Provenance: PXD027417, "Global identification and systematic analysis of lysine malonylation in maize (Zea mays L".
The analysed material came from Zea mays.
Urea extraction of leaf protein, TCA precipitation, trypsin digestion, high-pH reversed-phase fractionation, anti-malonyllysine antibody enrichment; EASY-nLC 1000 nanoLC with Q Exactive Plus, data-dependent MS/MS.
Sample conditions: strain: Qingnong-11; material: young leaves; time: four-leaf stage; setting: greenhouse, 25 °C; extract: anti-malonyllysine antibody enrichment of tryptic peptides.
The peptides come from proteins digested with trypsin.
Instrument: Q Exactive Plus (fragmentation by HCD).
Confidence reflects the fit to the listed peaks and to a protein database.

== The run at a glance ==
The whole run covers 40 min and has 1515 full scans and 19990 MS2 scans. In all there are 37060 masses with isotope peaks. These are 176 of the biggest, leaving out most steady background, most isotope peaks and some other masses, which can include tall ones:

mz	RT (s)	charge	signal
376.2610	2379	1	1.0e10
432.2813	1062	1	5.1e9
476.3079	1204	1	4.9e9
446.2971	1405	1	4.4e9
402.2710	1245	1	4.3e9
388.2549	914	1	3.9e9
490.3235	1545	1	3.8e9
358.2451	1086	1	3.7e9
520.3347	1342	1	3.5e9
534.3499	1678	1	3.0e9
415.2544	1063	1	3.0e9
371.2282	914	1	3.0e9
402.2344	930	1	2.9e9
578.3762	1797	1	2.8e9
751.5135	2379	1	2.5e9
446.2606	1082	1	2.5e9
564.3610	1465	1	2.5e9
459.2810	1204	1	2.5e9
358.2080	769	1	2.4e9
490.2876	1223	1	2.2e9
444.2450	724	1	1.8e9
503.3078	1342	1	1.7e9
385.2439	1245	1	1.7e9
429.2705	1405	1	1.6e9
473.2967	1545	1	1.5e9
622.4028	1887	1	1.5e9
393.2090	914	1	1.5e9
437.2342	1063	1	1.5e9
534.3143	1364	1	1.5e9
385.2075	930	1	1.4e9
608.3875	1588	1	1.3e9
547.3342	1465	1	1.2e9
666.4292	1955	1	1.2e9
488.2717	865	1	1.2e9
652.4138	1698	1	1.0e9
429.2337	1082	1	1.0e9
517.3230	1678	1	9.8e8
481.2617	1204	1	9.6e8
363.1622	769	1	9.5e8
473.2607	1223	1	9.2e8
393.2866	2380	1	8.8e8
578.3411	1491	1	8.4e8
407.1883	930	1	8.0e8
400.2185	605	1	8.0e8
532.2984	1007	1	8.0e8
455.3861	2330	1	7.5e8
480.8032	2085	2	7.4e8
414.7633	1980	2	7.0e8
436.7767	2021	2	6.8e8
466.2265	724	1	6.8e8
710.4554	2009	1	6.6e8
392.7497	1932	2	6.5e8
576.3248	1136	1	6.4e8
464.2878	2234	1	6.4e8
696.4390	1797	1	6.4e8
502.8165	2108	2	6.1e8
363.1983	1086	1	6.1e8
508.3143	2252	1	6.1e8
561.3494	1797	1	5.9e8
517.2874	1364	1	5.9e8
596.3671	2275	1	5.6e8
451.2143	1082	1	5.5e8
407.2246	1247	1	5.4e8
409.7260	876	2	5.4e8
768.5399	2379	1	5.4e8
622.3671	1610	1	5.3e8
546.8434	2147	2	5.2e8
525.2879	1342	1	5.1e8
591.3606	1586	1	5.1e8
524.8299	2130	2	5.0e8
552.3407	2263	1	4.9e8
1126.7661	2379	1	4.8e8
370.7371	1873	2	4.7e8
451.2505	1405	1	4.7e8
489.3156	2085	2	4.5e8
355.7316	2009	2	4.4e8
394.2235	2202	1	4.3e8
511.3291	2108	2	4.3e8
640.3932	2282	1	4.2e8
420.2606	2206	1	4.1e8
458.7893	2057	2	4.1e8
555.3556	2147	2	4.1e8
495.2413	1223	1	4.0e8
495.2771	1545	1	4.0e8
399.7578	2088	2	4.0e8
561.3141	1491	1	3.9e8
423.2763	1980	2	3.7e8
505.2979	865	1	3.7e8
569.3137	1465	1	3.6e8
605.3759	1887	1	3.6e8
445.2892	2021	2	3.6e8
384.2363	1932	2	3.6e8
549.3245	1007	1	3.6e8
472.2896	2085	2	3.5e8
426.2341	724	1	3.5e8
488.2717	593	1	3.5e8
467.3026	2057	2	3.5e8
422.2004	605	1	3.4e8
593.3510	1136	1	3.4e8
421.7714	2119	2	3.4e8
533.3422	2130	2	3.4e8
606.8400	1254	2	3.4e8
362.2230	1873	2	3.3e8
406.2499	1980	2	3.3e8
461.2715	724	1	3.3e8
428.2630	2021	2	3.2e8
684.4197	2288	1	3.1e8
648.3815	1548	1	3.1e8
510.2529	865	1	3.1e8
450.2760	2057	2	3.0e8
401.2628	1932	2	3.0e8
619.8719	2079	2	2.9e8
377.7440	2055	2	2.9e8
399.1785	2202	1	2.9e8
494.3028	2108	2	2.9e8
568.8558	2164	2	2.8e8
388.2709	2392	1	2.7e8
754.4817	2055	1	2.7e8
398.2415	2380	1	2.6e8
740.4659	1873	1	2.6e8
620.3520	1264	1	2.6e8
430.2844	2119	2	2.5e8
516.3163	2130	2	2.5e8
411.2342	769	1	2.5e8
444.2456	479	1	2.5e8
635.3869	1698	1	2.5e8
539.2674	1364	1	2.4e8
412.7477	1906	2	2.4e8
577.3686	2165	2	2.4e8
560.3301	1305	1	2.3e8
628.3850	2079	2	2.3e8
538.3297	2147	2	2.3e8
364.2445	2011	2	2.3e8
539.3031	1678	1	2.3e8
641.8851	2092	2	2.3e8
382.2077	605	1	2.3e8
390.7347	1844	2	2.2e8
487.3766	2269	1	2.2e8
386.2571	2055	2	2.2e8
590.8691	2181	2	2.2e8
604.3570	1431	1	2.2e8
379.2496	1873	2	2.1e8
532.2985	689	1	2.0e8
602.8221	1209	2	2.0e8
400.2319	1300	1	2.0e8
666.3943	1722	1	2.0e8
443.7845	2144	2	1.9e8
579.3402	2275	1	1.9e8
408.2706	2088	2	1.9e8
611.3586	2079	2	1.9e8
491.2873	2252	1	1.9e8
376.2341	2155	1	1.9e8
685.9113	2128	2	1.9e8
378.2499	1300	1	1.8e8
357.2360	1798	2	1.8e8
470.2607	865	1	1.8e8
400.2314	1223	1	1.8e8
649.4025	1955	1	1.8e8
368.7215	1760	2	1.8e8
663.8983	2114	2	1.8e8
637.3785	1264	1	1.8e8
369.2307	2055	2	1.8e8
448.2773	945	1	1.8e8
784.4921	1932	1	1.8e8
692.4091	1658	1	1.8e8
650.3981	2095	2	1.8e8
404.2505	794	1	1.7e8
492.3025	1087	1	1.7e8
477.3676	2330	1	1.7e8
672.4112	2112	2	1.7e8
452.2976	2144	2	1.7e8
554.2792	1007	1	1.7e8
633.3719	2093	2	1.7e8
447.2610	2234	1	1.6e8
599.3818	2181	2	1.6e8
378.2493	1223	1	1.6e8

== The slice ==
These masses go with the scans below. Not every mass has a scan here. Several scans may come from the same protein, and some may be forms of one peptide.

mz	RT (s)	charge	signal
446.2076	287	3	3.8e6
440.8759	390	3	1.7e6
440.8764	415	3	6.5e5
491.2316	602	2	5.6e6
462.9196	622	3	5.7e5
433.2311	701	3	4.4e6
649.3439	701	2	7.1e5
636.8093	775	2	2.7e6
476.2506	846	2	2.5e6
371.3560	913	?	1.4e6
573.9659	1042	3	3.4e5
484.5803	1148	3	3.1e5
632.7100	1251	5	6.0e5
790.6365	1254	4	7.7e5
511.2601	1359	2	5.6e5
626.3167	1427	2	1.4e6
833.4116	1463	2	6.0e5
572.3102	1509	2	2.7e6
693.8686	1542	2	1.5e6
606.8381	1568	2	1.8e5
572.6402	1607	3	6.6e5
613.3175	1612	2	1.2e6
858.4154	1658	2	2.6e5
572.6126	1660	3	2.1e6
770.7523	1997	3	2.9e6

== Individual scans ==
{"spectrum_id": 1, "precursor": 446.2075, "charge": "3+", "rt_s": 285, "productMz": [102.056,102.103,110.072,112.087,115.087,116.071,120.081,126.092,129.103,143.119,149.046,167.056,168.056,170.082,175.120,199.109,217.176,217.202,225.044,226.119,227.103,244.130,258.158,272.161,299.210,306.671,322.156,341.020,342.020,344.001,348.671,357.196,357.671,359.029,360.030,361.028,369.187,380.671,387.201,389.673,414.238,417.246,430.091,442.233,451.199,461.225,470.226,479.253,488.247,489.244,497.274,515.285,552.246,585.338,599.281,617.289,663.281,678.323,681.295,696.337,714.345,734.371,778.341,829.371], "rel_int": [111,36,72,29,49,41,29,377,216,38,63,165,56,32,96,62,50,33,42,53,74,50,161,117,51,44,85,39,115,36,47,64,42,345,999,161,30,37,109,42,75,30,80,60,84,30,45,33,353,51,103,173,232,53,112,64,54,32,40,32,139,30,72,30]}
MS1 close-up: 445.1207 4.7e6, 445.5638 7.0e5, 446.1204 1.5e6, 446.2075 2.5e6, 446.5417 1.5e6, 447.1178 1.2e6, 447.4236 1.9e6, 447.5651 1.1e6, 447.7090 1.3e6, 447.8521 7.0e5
Fragment matches: 175.12: y1, 322.16: y2, 451.20: y3, 552.25: y4, 681.30: y5, 778.34: y6, 389.67: y6(2+), 258.16: y2-CH4SO, 387.20: y3-CH4SO, 488.25: y4-CH4SO, 617.29: y5-CH4SO, 663.28: y5-H2O, 714.35: y6-CH4SO, 357.67: y6-CH4SO(2+), 380.67: y6-H2O(2+), 829.37: y7-CH4SO, 102.06: imm. E, 112.09: imm. R-NH3, 489.24: y4-CH4SO+i
Rank 1: TKK(mal)DPETEM(ox)R, probability 0.50; alternatively TK(mal)KDPETEM(ox)R, probability 0.40

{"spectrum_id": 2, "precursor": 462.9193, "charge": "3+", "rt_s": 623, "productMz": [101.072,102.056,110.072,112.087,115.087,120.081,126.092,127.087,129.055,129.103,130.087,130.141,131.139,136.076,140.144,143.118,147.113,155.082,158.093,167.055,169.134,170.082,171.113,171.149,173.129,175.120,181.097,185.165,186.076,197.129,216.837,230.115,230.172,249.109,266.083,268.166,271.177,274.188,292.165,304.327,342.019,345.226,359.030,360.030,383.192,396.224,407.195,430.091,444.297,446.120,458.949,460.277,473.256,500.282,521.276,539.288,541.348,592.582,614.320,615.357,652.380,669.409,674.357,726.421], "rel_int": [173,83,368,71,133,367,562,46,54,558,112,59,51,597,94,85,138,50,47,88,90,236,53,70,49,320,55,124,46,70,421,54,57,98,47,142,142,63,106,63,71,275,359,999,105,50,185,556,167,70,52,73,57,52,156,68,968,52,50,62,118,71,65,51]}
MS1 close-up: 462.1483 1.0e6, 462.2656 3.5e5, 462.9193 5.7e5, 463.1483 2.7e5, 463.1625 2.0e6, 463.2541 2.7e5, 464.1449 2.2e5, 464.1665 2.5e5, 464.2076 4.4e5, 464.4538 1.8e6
Fragment matches: 175.12: y1, 274.19: y2, 345.23: y3, 444.30: y4, 541.35: y5, 271.18: y5(2+), 669.41: y6, 292.17: b2, 407.20: b3, 158.09: y1-NH3, 652.38: y6-NH3, 539.29: y9-H2O(2+), 268.17: int(PVA), 396.22: int(QPVA), 101.07: imm. Q, 112.09: imm. R-NH3, 136.08: imm. Y
Rank 1: YKDPK(mal)QPVAVR, probability 0.95

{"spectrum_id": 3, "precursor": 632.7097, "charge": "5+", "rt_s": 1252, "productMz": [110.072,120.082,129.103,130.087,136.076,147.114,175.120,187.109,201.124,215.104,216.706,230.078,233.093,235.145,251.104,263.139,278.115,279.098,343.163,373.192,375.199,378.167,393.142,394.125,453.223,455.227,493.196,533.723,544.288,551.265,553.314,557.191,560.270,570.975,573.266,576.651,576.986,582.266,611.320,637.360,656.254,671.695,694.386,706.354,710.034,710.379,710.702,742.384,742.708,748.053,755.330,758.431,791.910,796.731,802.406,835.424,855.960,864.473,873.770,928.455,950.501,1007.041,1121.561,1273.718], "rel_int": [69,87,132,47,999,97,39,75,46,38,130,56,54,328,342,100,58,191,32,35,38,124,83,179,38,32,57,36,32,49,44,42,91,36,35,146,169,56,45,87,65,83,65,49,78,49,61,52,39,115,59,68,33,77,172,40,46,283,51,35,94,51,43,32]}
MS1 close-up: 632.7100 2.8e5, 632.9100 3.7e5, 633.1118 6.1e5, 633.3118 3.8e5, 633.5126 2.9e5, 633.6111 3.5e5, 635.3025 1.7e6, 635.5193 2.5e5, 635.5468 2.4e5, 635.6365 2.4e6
Fragment matches: 147.11: y1, 375.20: y4, 553.31: y10(2+), 1273.72: y12, 637.36: y12(2+), 694.39: y13(2+), 758.43: y14(2+), 864.47: y16(2+), 576.65: y16(3+), 950.50: y18(2+), 1007.04: y19(2+), 671.70: y19(3+), 710.03: y20(3+), 1121.56: y21(2+), 748.05: y21(3+), 802.41: y22(3+), 835.42: y23(3+), 873.77: y24(3+), 263.14: b2, 378.17: b3, 656.25: b5, 755.33: b6, 129.10: y1-H2O, 130.09: y1-NH3, 855.96: y16-NH3(2+), 235.15: a2, 187.11: int(DV-CO), 215.10: int(DV), 230.08: int(ND), 251.10: int(YD-CO), 278.12: int(YN), 279.10: int(YD), 343.16: int(NDL), 393.14: int(YND), 394.13: int(DYD), 455.23: int(PDKN), 493.20: int(DYDV), 557.19: int(YDYD), 110.07: imm. H, 136.08: imm. Y, 576.99: y16(3+)+i, 710.38: y20(3+)+i, 710.70: y20(3+)+2i
Rank 1: VYDYDVYNDLGDPDKNPAHQRPVLGGNK, probability 0.99

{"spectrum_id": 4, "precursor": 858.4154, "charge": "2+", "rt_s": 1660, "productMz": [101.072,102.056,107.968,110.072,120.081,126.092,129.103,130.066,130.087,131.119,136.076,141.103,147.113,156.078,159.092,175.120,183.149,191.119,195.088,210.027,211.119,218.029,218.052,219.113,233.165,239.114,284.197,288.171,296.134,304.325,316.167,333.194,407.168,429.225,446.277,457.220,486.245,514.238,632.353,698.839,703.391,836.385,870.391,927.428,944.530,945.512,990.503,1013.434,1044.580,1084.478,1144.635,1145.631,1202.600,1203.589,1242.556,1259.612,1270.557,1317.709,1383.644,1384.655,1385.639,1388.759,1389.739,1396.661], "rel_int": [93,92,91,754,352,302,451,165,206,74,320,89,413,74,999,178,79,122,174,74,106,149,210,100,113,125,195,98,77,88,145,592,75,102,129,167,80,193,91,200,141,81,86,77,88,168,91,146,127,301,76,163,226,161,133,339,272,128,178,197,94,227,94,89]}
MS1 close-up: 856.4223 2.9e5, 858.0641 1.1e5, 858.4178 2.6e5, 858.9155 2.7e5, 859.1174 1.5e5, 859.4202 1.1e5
Fragment matches: 147.11: y1, 333.19: y2, 446.28: y3, 632.35: y4, 703.39: y5, 990.50: y8, 1202.60: y10, 1259.61: y11, 1396.66: y12, 698.84: y12(2+), 219.11: b2, 457.22: b4, 514.24: b5, 1013.43: b10, 1084.48: b11, 1270.56: b12, 1383.64: b13, 129.10: y1-H2O, 130.09: y1-NH3, 316.17: y2-NH3, 1242.56: y11-NH3, 191.12: a2, 429.23: a4, 486.25: a5, 195.09: int(HG), 211.12: int(TH-CO), 239.11: int(TH), 296.13: int(THG), 407.17: int(HGPD), 110.07: imm. H, 120.08: imm. F, 159.09: imm. W, 1203.59: y10+i, 1384.66: b13+i, 1385.64: b13+2i
Rank 1: AFTHGPDATDAWLWK, probability 0.99

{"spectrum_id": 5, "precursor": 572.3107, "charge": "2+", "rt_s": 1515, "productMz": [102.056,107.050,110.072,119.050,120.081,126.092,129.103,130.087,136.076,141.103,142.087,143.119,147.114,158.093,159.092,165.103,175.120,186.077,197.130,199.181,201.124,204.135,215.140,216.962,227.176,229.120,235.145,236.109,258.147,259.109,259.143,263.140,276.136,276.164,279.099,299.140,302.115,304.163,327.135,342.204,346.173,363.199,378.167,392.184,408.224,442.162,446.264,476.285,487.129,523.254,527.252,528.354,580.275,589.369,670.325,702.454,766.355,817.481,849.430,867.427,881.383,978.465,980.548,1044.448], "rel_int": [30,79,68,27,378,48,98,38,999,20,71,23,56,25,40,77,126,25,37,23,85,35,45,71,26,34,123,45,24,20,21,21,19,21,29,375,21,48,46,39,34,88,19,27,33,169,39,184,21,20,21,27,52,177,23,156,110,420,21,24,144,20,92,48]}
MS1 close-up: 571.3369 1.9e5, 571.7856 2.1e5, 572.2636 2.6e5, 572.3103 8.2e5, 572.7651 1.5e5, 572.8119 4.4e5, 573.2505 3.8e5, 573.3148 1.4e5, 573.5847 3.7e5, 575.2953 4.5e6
Fragment matches: 175.12: y1, 363.20: y3, 476.29: y4, 589.37: y5, 702.45: y6, 817.48: y7, 980.55: y8, 327.14: b2, 442.16: b3, 158.09: y1-NH3, 259.14: y2-NH3, 346.17: y3-NH3, 299.14: a2, 199.18: int(LI-CO), 201.12: int(IS), 227.18: int(LI), 229.12: int(DL), 279.10: int(YD), 342.20: int(DLI), 392.18: int(YDL), 136.08: imm. Y
Rank 1: YYDLIISTR, probability 0.99

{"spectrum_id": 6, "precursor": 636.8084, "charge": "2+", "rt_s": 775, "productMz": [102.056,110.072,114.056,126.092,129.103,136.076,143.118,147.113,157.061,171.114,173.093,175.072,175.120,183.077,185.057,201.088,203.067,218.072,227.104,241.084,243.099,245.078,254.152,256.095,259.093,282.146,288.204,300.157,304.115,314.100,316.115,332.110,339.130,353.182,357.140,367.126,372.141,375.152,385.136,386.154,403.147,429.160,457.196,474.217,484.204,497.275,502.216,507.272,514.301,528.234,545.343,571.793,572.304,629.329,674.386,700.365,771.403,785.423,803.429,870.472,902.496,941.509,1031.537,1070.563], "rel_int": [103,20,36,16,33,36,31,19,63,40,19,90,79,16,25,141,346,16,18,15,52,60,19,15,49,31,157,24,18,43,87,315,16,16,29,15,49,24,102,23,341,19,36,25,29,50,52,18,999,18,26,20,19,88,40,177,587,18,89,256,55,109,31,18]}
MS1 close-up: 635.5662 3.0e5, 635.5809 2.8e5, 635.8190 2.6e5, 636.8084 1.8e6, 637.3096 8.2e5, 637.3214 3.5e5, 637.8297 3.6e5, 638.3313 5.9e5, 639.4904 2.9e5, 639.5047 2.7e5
Fragment matches: 175.12: y1, 288.20: y2, 514.30: y4, 629.33: y5, 700.37: y6, 771.40: y7, 870.47: y8, 941.51: y9, 203.07: b2, 332.11: b3, 403.15: b4, 502.22: b5, 497.28: y4-NH3, 185.06: b2-H2O, 314.10: b3-H2O, 385.14: b4-H2O, 484.20: b5-H2O, 175.07: a2, 304.12: a3, 375.15: a4, 474.22: a5, 143.12: int(AV-CO), 171.11: int(AV), 173.09: int(EA-CO), 183.08: int(EA-H2O), 201.09: int(EA), 227.10: int(PE), 245.08: int(DE), 282.15: int(EAV-H2O), 300.16: int(EAV), 316.12: int(DEA), 102.06: imm. E
Rank 1: SDEAVAADPELR, probability 0.99

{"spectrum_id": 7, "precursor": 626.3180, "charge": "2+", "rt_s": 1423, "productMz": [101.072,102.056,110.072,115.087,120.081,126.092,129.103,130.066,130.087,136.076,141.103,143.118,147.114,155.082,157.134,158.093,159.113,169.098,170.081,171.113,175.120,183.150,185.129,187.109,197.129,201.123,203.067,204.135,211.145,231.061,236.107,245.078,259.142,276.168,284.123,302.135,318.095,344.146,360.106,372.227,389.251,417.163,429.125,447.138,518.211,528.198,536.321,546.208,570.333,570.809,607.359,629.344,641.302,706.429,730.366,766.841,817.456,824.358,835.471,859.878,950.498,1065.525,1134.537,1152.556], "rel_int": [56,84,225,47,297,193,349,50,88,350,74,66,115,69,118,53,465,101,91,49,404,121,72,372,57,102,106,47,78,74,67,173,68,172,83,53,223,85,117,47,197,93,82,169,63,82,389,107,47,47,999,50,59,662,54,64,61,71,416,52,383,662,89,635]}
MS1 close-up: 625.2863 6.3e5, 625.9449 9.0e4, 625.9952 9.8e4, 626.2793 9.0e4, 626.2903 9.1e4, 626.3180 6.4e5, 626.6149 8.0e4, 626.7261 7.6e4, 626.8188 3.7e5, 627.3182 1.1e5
Fragment matches: 175.12: y1, 276.17: y2, 389.25: y3, 536.32: y4, 607.36: y5, 706.43: y6, 835.47: y7, 950.50: y8, 1065.53: y9, 1152.56: y10, 187.11: b2, 302.14: b3, 417.16: b4, 546.21: b5, 158.09: y1-NH3, 259.14: y2-NH3, 372.23: y3-NH3, 817.46: y7-H2O, 1134.54: y10-H2O, 169.10: b2-H2O, 284.12: b3-H2O, 528.20: b5-H2O, 159.11: a2, 518.21: a5, 143.12: int(VA-CO), 171.11: int(VA), 203.07: int(SD), 231.06: int(DD), 245.08: int(DE), 318.10: int(SDD), 344.15: int(DEV), 360.11: int(DDE), 447.14: int(SDDE), 102.06: imm. E, 120.08: imm. F
Rank 1: VSDDEVAFLTR, probability 0.99

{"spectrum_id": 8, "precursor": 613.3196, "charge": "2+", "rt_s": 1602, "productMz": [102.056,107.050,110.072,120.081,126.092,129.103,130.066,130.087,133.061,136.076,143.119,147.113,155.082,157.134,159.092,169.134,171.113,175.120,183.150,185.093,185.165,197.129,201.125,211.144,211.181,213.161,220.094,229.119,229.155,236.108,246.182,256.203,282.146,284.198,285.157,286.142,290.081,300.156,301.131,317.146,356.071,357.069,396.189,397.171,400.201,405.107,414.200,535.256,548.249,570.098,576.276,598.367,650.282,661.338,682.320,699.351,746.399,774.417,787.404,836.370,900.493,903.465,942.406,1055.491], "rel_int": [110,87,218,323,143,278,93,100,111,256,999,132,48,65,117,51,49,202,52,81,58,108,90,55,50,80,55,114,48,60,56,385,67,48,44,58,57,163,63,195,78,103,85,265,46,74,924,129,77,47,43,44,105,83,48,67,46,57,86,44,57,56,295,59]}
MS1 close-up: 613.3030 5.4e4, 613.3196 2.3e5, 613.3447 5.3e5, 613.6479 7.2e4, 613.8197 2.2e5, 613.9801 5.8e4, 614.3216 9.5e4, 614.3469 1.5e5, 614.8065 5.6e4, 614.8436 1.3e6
Fragment matches: 133.06: y1, 220.09: y2, 317.15: y3, 414.20: y4, 229.12: b2, 300.16: b3, 699.35: b6, 396.19: y4-H2O, 397.17: y4-NH3, 282.15: b3-H2O, 682.32: b6-NH3, 201.13: a2, 285.16: int(AVN), 400.20: int(VNW), 102.06: imm. E, 159.09: imm. W
Rank 1: VEAVNWIPPSN, probability 0.99

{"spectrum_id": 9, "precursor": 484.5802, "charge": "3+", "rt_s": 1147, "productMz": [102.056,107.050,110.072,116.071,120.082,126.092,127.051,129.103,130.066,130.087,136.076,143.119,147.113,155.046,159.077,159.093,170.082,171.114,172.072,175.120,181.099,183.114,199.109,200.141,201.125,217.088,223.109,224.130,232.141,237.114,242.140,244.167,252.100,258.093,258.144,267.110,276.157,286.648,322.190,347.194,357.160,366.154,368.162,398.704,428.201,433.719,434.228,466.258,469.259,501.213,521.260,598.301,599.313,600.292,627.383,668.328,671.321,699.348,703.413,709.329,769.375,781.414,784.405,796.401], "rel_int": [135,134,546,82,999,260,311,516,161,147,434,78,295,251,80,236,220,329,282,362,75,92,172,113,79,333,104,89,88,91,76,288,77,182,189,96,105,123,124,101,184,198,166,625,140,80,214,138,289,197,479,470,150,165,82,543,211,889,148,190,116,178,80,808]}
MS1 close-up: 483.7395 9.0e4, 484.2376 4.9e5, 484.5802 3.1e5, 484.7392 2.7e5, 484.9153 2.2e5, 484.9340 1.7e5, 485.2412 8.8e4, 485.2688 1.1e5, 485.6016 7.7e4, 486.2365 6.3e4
Fragment matches: 147.11: y1, 276.16: y2, 347.19: y3, 434.23: y4, 521.26: y5, 668.33: y6, 781.41: y7, 501.21: b4, 671.32: b6, 784.41: b7, 129.10: y1-H2O, 130.09: y1-NH3, 258.14: y2-H2O, 357.16: int(PC(cam)V), 428.20: int(PC(cam)VA), 102.06: imm. E, 120.08: imm. F
Rank 1: DKPC(cam)VALFSSAEK, probability 0.99

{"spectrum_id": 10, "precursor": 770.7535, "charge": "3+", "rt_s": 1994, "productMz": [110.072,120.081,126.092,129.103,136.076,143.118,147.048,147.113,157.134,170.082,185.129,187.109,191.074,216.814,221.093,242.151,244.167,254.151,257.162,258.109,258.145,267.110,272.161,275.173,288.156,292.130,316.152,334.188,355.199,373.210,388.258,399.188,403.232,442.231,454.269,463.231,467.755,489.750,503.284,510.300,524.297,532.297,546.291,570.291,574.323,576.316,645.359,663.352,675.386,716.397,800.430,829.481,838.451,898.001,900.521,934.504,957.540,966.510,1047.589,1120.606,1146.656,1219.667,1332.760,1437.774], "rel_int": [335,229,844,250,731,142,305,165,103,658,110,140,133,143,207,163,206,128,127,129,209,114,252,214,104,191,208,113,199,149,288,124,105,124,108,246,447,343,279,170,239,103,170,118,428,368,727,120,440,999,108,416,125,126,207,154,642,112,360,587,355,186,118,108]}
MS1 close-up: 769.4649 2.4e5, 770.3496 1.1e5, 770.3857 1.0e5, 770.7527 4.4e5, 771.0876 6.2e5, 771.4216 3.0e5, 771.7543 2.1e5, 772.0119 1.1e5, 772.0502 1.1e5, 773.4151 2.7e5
Fragment matches: 147.11: y1, 275.17: y2, 388.26: y3, 503.28: y4, 574.32: y5, 645.36: y6, 716.40: y7, 829.48: y8, 900.52: y9, 957.54: y10, 1120.61: y11, 1219.67: y12, 1332.76: y13, 898.00: y17(2+), 316.15: b2, 489.75: b8(2+), 546.29: b9(2+), 129.10: y1-H2O, 257.16: y2-H2O, 258.15: y2-NH3, 399.19: b3-H2O, 187.11: a1, 288.16: a2, 157.13: int(AL-CO), 185.13: int(AL), 221.09: int(YG), 242.15: int(LQ), 258.11: int(AAD), 267.11: int(HE), 292.13: int(YGA), 334.19: int(PVH), 463.23: int(PVHE), 576.32: int(PVHEL), 675.39: int(PVHELV), 110.07: imm. H, 136.08: imm. Y
Rank 1: K(mal)TTVPVHELVYGALAAADLQK, probability 0.99

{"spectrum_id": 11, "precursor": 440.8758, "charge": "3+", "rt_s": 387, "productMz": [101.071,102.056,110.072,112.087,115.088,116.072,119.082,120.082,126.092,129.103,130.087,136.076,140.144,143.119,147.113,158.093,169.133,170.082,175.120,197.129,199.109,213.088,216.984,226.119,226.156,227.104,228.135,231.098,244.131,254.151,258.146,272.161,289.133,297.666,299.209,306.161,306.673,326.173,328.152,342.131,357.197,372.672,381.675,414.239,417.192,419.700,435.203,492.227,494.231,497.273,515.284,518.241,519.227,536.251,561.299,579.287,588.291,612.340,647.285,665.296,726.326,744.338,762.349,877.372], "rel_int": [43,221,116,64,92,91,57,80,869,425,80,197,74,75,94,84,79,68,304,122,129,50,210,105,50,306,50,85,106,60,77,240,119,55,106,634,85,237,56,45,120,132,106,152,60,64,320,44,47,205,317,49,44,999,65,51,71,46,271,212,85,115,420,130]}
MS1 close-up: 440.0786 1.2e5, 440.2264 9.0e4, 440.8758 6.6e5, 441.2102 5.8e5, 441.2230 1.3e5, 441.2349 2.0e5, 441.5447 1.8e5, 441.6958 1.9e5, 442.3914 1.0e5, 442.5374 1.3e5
Fragment matches: 175.12: y1, 306.16: y2, 435.20: y3, 536.25: y4, 665.30: y5, 762.35: y6, 381.68: y6(2+), 877.37: y7, 158.09: y1-NH3, 289.13: y2-NH3, 417.19: y3-H2O, 518.24: y4-H2O, 519.23: y4-NH3, 647.29: y5-H2O, 744.34: y6-H2O, 372.67: y6-H2O(2+), 328.15: int(PET), 342.13: int(DPE), 102.06: imm. E, 112.09: imm. R-NH3
Rank 1: TKK(mal)DPETEMR, probability 0.50; alternatively TK(mal)KDPETEMR, probability 0.50

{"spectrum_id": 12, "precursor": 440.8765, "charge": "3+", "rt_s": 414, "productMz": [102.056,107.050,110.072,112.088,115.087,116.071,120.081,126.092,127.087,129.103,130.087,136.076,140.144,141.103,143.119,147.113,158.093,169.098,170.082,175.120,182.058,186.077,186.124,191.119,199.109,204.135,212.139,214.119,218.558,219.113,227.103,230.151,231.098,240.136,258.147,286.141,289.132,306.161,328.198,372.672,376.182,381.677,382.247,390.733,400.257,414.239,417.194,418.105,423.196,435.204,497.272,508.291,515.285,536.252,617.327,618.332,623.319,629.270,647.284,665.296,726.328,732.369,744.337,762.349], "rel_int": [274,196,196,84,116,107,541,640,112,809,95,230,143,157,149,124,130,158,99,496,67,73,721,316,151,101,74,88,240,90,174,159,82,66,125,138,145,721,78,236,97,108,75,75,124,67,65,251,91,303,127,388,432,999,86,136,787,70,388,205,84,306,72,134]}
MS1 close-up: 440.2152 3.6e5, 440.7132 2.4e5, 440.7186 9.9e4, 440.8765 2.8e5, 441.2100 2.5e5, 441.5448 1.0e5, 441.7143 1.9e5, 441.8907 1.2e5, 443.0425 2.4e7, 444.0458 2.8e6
Fragment matches: 175.12: y1, 306.16: y2, 435.20: y3, 536.25: y4, 665.30: y5, 762.35: y6, 381.68: y6(2+), 230.15: b2, 158.09: y1-NH3, 289.13: y2-NH3, 417.19: y3-H2O, 647.28: y5-H2O, 744.34: y6-H2O, 372.67: y6-H2O(2+), 212.14: b2-H2O, 102.06: imm. E, 112.09: imm. R-NH3
Rank 1: TKK(mal)DPETEMR, probability 0.90; alternatively TK(mal)KDPETEMR, probability 0.10

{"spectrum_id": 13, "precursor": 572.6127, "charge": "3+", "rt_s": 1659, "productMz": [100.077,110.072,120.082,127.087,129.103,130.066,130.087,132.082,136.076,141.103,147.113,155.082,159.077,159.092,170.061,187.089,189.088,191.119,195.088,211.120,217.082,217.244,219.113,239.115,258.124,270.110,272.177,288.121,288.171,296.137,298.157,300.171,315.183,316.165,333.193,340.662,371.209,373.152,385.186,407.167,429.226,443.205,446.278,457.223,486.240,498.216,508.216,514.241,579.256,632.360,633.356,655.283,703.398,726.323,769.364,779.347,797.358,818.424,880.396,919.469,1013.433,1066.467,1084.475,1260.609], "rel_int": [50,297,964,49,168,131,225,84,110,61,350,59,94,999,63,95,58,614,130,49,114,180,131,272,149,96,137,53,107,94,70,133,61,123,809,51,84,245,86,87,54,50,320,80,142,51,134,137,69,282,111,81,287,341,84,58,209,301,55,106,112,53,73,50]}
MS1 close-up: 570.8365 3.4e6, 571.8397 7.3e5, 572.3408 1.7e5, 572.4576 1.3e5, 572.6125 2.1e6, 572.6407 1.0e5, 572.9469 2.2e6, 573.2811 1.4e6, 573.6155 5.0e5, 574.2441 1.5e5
The same neutral mass as scan 4, at another charge and at about the same time. Recurring here: scan 4's b5, b10, b11, y1, y2, y3, y4 and y5.
Fragment matches: 147.11: y1, 333.19: y2, 446.28: y3, 632.36: y4, 703.40: y5, 818.42: y6, 919.47: y7, 219.11: b2, 457.22: b4, 514.24: b5, 726.32: b7, 797.36: b8, 1013.43: b10, 1084.48: b11, 129.10: y1-H2O, 130.09: y1-NH3, 315.18: y2-H2O, 316.17: y2-NH3, 779.35: b8-H2O, 880.40: b9-H2O, 498.22: b10-H2O(2+), 1066.47: b11-H2O, 191.12: a2, 429.23: a4, 486.24: a5, 769.36: a8, 127.09: int(GP-CO), 155.08: int(GP), 189.09: int(TD-CO), 195.09: int(HG), 211.12: int(TH-CO), 217.08: int(TD), 239.12: int(TH), 258.12: int(AW), 270.11: int(GPD), 272.18: int(WL-CO), 288.12: int(DAT), 296.14: int(THG), 300.17: int(WL), 371.21: int(AWL), 373.15: int(DAW), 407.17: int(HGPD), 443.21: int(FTHG), 110.07: imm. H, 120.08: imm. F, 159.09: imm. W, 633.36: y4+i
Rank 1: AFTHGPDATDAWLWK, probability 0.99

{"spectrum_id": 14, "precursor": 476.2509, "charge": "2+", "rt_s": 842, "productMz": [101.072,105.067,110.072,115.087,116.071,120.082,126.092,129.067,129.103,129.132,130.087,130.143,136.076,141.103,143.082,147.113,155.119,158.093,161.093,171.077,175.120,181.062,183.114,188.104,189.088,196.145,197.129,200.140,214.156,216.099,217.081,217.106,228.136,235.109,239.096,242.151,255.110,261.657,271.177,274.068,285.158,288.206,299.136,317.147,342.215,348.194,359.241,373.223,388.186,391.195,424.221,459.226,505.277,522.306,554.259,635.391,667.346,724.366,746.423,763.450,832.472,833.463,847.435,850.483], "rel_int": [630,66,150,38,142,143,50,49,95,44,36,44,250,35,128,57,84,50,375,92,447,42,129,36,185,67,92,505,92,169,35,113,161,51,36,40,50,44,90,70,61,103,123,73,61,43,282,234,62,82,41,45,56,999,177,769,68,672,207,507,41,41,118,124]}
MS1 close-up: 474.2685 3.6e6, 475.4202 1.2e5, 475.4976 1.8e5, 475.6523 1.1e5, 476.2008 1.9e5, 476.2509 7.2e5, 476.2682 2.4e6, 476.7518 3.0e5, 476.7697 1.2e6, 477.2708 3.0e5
Fragment matches: 175.12: y1, 391.20: y3, 554.26: y4, 667.35: y5, 724.37: y6, 228.14: b2, 285.16: b3, 158.09: y1-NH3, 200.14: a2, 136.08: imm. Y
Rank 1: NLGLYSER, probability 0.99

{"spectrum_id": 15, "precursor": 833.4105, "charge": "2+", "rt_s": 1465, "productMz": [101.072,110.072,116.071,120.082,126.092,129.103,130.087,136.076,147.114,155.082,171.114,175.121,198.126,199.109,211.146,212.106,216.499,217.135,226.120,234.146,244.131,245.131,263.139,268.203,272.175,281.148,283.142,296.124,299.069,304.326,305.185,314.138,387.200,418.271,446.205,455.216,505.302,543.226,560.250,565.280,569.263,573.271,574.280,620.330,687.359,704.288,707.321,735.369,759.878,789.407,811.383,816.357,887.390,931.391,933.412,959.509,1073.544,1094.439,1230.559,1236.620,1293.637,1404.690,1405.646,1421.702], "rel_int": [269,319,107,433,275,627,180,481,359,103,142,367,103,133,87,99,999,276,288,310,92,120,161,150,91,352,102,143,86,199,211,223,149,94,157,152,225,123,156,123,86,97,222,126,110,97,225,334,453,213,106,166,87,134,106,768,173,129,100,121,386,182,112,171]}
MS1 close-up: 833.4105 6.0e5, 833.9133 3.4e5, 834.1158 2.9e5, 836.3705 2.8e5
Fragment matches: 147.11: y1, 234.15: y2, 305.19: y3, 418.27: y4, 505.30: y5, 620.33: y6, 959.51: y9, 1073.54: y10, 1236.62: y11, 1293.64: y12, 1421.70: y13, 759.88: y14(2+), 245.13: b2, 707.32: b6, 933.41: b8, 129.10: y1-H2O, 130.09: y1-NH3, 1404.69: y13-NH3, 1230.56: b11-H2O, 217.14: a2, 283.14: int(PQG), 446.21: int(PQGY), 455.22: int(PELD), 560.25: int(PQGYN), 101.07: imm. Q, 120.08: imm. F, 136.08: imm. Y
Rank 1: FPQGYNPELDSLASK, probability 0.99

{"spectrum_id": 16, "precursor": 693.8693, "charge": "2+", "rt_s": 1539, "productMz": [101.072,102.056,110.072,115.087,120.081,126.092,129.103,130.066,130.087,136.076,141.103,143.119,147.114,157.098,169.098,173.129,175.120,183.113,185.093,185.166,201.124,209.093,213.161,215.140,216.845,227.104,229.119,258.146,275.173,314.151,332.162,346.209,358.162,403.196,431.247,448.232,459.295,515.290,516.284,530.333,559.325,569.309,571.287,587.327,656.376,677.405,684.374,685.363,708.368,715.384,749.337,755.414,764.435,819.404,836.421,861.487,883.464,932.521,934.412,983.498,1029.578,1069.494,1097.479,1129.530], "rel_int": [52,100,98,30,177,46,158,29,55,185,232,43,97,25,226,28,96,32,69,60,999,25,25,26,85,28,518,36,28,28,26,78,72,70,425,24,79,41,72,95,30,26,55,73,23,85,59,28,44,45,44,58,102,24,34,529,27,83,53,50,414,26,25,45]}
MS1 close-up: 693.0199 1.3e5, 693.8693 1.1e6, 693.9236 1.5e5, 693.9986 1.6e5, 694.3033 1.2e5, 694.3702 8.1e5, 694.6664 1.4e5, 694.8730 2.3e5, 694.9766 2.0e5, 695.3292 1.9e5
Fragment matches: 147.11: y1, 275.17: y2, 346.21: y3, 459.30: y4, 530.33: y5, 677.41: y6, 764.44: y7, 861.49: y8, 431.25: y8(2+), 932.52: y9, 1029.58: y10, 515.29: y10(2+), 229.12: b2, 358.16: b3, 129.10: y1-H2O, 130.09: y1-NH3, 258.15: y2-NH3, 201.12: a2, 685.36: p-NH3(2+), 141.10: int(PA-CO), 157.10: int(PS-CO), 169.10: int(PA), 185.09: int(PS), 209.09: int(EP-H2O), 227.10: int(EP), 314.15: int(PSF-H2O), 332.16: int(PSF), 403.20: int(APSF), 516.28: int(PSFAL), 571.29: int(PAPSFA), 587.33: int(PSFALA), 101.07: imm. Q, 102.06: imm. E, 120.08: imm. F
Rank 1: DLEPAPSFALAQK, probability 0.99

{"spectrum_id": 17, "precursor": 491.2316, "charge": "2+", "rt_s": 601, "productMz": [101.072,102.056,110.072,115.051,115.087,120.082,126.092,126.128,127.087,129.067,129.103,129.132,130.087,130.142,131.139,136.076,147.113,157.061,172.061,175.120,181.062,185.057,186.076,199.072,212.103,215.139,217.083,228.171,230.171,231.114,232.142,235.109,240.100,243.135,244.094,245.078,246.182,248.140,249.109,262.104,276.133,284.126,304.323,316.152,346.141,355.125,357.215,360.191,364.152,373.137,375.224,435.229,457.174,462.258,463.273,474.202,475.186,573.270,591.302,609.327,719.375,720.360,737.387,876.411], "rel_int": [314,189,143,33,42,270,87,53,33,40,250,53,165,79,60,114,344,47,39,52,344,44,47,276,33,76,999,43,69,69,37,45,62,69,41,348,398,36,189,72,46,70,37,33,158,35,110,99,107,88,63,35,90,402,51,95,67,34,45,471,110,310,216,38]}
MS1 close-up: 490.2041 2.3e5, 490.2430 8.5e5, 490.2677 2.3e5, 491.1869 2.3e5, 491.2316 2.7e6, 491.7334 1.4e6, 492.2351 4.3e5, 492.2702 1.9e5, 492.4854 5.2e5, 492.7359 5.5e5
Fragment matches: 147.11: y1, 246.18: y2, 375.22: y3, 462.26: y4, 609.33: y5, 737.39: y6, 245.08: b2, 373.14: b3, 129.10: y1-H2O, 130.09: y1-NH3, 228.17: y2-H2O, 357.22: y3-H2O, 719.38: y6-H2O, 720.36: y6-NH3, 360.19: y6-H2O(2+), 355.13: b3-H2O, 217.08: a2, 235.11: int(FS), 248.14: int(QF-CO), 276.13: int(QF), 316.15: int(SEV), 346.14: int(FSE-H2O), 364.15: int(FSE), 101.07: imm. Q, 102.06: imm. E, 120.08: imm. F
Rank 1: DEQFSEVK, probability 0.99

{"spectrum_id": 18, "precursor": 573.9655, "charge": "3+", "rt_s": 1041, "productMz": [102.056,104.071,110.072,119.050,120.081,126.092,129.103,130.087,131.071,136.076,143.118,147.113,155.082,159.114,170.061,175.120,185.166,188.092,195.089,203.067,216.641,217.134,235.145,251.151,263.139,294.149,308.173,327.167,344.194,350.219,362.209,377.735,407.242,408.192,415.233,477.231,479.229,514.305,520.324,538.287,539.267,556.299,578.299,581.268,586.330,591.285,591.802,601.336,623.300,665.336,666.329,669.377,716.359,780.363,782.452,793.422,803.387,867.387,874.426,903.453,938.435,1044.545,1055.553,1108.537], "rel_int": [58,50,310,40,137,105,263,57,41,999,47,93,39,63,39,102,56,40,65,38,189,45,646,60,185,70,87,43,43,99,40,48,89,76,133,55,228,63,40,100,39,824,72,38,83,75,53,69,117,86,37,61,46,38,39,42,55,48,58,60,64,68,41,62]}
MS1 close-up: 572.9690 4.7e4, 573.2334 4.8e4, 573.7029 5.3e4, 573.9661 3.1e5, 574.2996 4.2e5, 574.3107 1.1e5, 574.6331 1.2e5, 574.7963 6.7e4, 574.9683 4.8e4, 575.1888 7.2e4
Fragment matches: 147.11: y1, 294.15: y2, 408.19: y3, 479.23: y4, 578.30: y5, 665.34: y6, 780.36: y7, 867.39: y8, 938.44: y9, 1108.54: y11, 623.30: y12(2+), 263.14: b2, 362.21: b3, 669.38: b6, 782.45: b7, 1055.55: b10, 129.10: y1-H2O, 130.09: y1-NH3, 415.23: y4-CH4SO, 514.31: y5-CH4SO, 601.34: y6-CH4SO, 716.36: y7-CH4SO, 803.39: y8-CH4SO, 874.43: y9-CH4SO, 1044.55: y11-CH4SO, 344.19: b3-H2O, 235.15: a2, 195.09: int(HG), 203.07: int(SD), 251.15: int(IH), 308.17: int(IHG), 350.22: int(VIH), 407.24: int(VIHG), 110.07: imm. H, 136.08: imm. Y, 666.33: y6+i
Rank 1: YVVIHGIASDSVANM(ox)K, probability 0.99

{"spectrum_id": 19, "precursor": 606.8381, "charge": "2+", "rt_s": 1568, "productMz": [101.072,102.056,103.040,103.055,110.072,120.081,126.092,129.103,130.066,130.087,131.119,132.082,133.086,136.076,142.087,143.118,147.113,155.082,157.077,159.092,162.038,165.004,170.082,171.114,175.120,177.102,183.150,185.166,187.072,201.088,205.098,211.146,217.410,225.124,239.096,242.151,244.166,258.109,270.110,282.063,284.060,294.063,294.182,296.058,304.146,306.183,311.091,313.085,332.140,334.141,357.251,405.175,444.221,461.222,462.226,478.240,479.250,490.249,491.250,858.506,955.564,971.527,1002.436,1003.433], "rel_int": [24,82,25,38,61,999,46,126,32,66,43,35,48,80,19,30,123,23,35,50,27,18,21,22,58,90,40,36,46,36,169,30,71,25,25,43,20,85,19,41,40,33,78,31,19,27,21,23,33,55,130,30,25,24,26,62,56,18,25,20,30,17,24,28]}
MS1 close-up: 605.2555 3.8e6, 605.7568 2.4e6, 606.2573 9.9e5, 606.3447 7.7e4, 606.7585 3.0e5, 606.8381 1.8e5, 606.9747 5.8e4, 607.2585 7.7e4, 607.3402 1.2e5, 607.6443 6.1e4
Fragment matches: 147.11: y1, 357.25: y3, 971.53: y8, 242.15: b2, 129.10: y1-H2O, 130.09: y1-NH3, 225.12: b2-NH3, 101.07: imm. Q, 102.06: imm. E, 159.09: imm. W
Rank 1: LQEEWAVPLK, probability 0.90

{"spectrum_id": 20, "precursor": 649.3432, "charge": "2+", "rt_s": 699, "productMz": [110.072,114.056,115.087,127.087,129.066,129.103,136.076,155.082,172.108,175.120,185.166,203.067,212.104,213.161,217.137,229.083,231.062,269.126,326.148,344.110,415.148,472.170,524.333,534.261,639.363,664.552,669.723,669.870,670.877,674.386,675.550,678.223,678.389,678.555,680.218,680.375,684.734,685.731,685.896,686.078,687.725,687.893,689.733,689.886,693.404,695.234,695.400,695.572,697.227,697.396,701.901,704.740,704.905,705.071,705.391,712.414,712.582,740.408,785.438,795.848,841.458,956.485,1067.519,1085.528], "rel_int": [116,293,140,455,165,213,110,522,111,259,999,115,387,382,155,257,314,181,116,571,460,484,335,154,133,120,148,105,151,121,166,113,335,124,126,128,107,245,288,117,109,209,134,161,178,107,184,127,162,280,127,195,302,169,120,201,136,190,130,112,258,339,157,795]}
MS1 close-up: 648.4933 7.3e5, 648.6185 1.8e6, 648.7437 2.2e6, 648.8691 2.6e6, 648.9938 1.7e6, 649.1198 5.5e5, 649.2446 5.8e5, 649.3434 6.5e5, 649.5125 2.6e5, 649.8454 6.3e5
Fragment matches: 175.12: y1, 524.33: y4, 639.36: y5, 740.41: y6, 841.46: y7, 956.49: y8, 1085.53: y9, 213.16: b2, 1067.52: y9-H2O, 534.26: y9-H2O(2+), 185.17: a2, 110.07: imm. H
Rank 1: LVEDTTDHVLR, probability 0.99

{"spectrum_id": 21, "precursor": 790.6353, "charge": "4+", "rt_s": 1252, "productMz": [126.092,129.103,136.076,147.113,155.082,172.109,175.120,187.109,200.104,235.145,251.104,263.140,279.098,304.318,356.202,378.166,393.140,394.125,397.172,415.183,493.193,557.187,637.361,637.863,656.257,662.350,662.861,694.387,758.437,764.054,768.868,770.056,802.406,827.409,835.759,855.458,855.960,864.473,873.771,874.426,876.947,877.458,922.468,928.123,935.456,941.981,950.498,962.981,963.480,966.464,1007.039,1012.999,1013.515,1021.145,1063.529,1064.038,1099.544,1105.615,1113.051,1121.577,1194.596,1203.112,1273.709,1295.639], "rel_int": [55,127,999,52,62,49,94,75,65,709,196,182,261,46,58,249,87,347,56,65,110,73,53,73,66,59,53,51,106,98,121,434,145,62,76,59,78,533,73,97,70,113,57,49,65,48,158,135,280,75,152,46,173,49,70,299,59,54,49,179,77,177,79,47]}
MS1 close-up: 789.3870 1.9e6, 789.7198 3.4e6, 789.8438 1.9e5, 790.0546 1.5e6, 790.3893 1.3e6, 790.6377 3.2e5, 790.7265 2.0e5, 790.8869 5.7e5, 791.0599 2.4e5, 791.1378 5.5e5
Same neutral mass as scan 3, in a different charge state and at about the same time. Shared peaks include that scan's y13(2+), y14(2+), y16(2+), y18(2+), y19(2+), y21(2+), y22(3+) and y24(3+).
Fragment matches: 147.11: y1, 1105.62: y10, 1273.71: y12, 637.36: y12(2+), 694.39: y13(2+), 758.44: y14(2+), 864.47: y16(2+), 950.50: y18(2+), 1007.04: y19(2+), 1121.58: y21(2+), 1203.11: y22(2+), 802.41: y22(3+), 873.77: y24(3+), 928.12: y25(3+), 966.46: y26(3+), 263.14: b2, 378.17: b3, 656.26: b5, 129.10: y1-H2O, 855.46: y16-H2O(2+), 855.96: y16-NH3(2+), 941.98: y18-NH3(2+), 1113.05: y21-NH3(2+), 1194.60: y22-NH3(2+), 235.15: a2, 251.10: int(YD-CO), 279.10: int(YD), 393.14: int(YND), 394.13: int(DYD), 493.19: int(DYDV), 557.19: int(YDYD), 136.08: imm. Y, 637.86: y12(2+)+i
Rank 1: VYDYDVYNDLGDPDKNPAHQRPVLGGNK, probability 0.99

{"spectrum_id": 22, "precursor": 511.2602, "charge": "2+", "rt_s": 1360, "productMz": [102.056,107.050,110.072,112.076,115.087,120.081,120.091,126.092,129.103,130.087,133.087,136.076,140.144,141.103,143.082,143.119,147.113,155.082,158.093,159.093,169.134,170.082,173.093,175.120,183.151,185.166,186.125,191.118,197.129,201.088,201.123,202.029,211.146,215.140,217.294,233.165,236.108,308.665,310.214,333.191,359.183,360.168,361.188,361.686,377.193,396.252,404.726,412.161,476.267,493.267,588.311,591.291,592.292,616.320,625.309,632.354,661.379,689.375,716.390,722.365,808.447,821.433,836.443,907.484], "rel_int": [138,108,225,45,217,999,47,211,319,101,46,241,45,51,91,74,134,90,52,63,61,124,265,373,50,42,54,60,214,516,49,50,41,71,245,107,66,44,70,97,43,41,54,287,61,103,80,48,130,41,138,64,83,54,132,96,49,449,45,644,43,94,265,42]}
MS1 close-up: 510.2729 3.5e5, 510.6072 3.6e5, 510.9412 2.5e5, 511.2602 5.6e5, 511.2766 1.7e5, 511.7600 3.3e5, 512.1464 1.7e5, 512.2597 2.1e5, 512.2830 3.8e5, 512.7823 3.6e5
Fragment matches: none made
Rank 1: unidentified

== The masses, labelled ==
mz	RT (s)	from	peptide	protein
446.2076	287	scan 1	TKK(mal)DPETEM(ox)R (site uncertain)	LOX10
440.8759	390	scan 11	TKK(mal)DPETEMR (site uncertain)	LOX10
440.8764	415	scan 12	TKK(mal)DPETEMR (site uncertain)	LOX10
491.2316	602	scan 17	DEQFSEVK	LOX10
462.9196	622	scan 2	YKDPK(mal)QPVAVR	a variant or close relative of beta-glucosidase (A0A1D6NAD2)
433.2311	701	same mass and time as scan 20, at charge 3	LVEDTTDHVLR	LOX10
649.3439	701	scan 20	LVEDTTDHVLR	LOX10
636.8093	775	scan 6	SDEAVAADPELR	LOX10
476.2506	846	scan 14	NLGLYSER	aspartate transaminase (A0A804PPF4)
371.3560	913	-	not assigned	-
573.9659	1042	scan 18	YVVIHGIASDSVANM(ox)K	Photosynthetic NDH subunit of subcomplex B 1 chloroplastic (B6SP99)
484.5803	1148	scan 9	DKPC(cam)VALFSSAEK	Photosynthetic NDH subunit of subcomplex B 1 chloroplastic (B6SP99)
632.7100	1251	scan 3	VYDYDVYNDLGDPDKNPAHQRPVLGGNK	LOX10
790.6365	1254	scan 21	VYDYDVYNDLGDPDKNPAHQRPVLGGNK	LOX10
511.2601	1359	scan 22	not assigned	-
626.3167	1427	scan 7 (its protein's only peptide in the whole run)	VSDDEVAFLTR	FRK2 (rests on one peptide)
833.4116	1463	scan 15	FPQGYNPELDSLASK	Photosynthetic NDH subunit of subcomplex B 1 chloroplastic (B6SP99)
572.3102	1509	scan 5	YYDLIISTR	Photosynthetic NDH subunit of subcomplex B 1 chloroplastic (B6SP99)
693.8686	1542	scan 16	DLEPAPSFALAQK	Photosynthetic NDH subunit of subcomplex B 1 chloroplastic (B6SP99)
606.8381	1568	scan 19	LQEEWAVPLK	Methylenetetrahydrofolate reductase (NADH) 1 (Q9SE94)
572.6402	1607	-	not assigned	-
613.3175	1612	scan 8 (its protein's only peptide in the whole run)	VEAVNWIPPSN	H(+)-transporting two-sector ATPase (A0A3L6D5R2) (rests on one peptide)
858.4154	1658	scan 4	AFTHGPDATDAWLWK	LOX10
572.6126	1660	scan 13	AFTHGPDATDAWLWK	LOX10
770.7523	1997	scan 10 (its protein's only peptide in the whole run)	K(mal)TTVPVHELVYGALAAADLQK	a variant or close relative of Heat shock protein 14 (A0A3L6E6E6) (rests on one peptide)

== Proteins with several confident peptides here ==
- Scans 1, 3, 4, 6, 11, 12, 13, 17, 20 and 21: 6 peptides of Lipoxygenase (LOX10, A1XCI5). These scans cover residues 246-273, 288-297, 306-313, 380-390, 531-545 and 699-710 of its 905 residues.
- Scans 5, 9, 15, 16 and 18: 5 peptides of Photosynthetic NDH subunit of subcomplex B 1 chloroplastic (ZEAMMB73_Zm00001d024148, B6SP99). These scans cover residues 93-107, 192-200, 302-317, 404-416 and 454-466 of its 466 residues.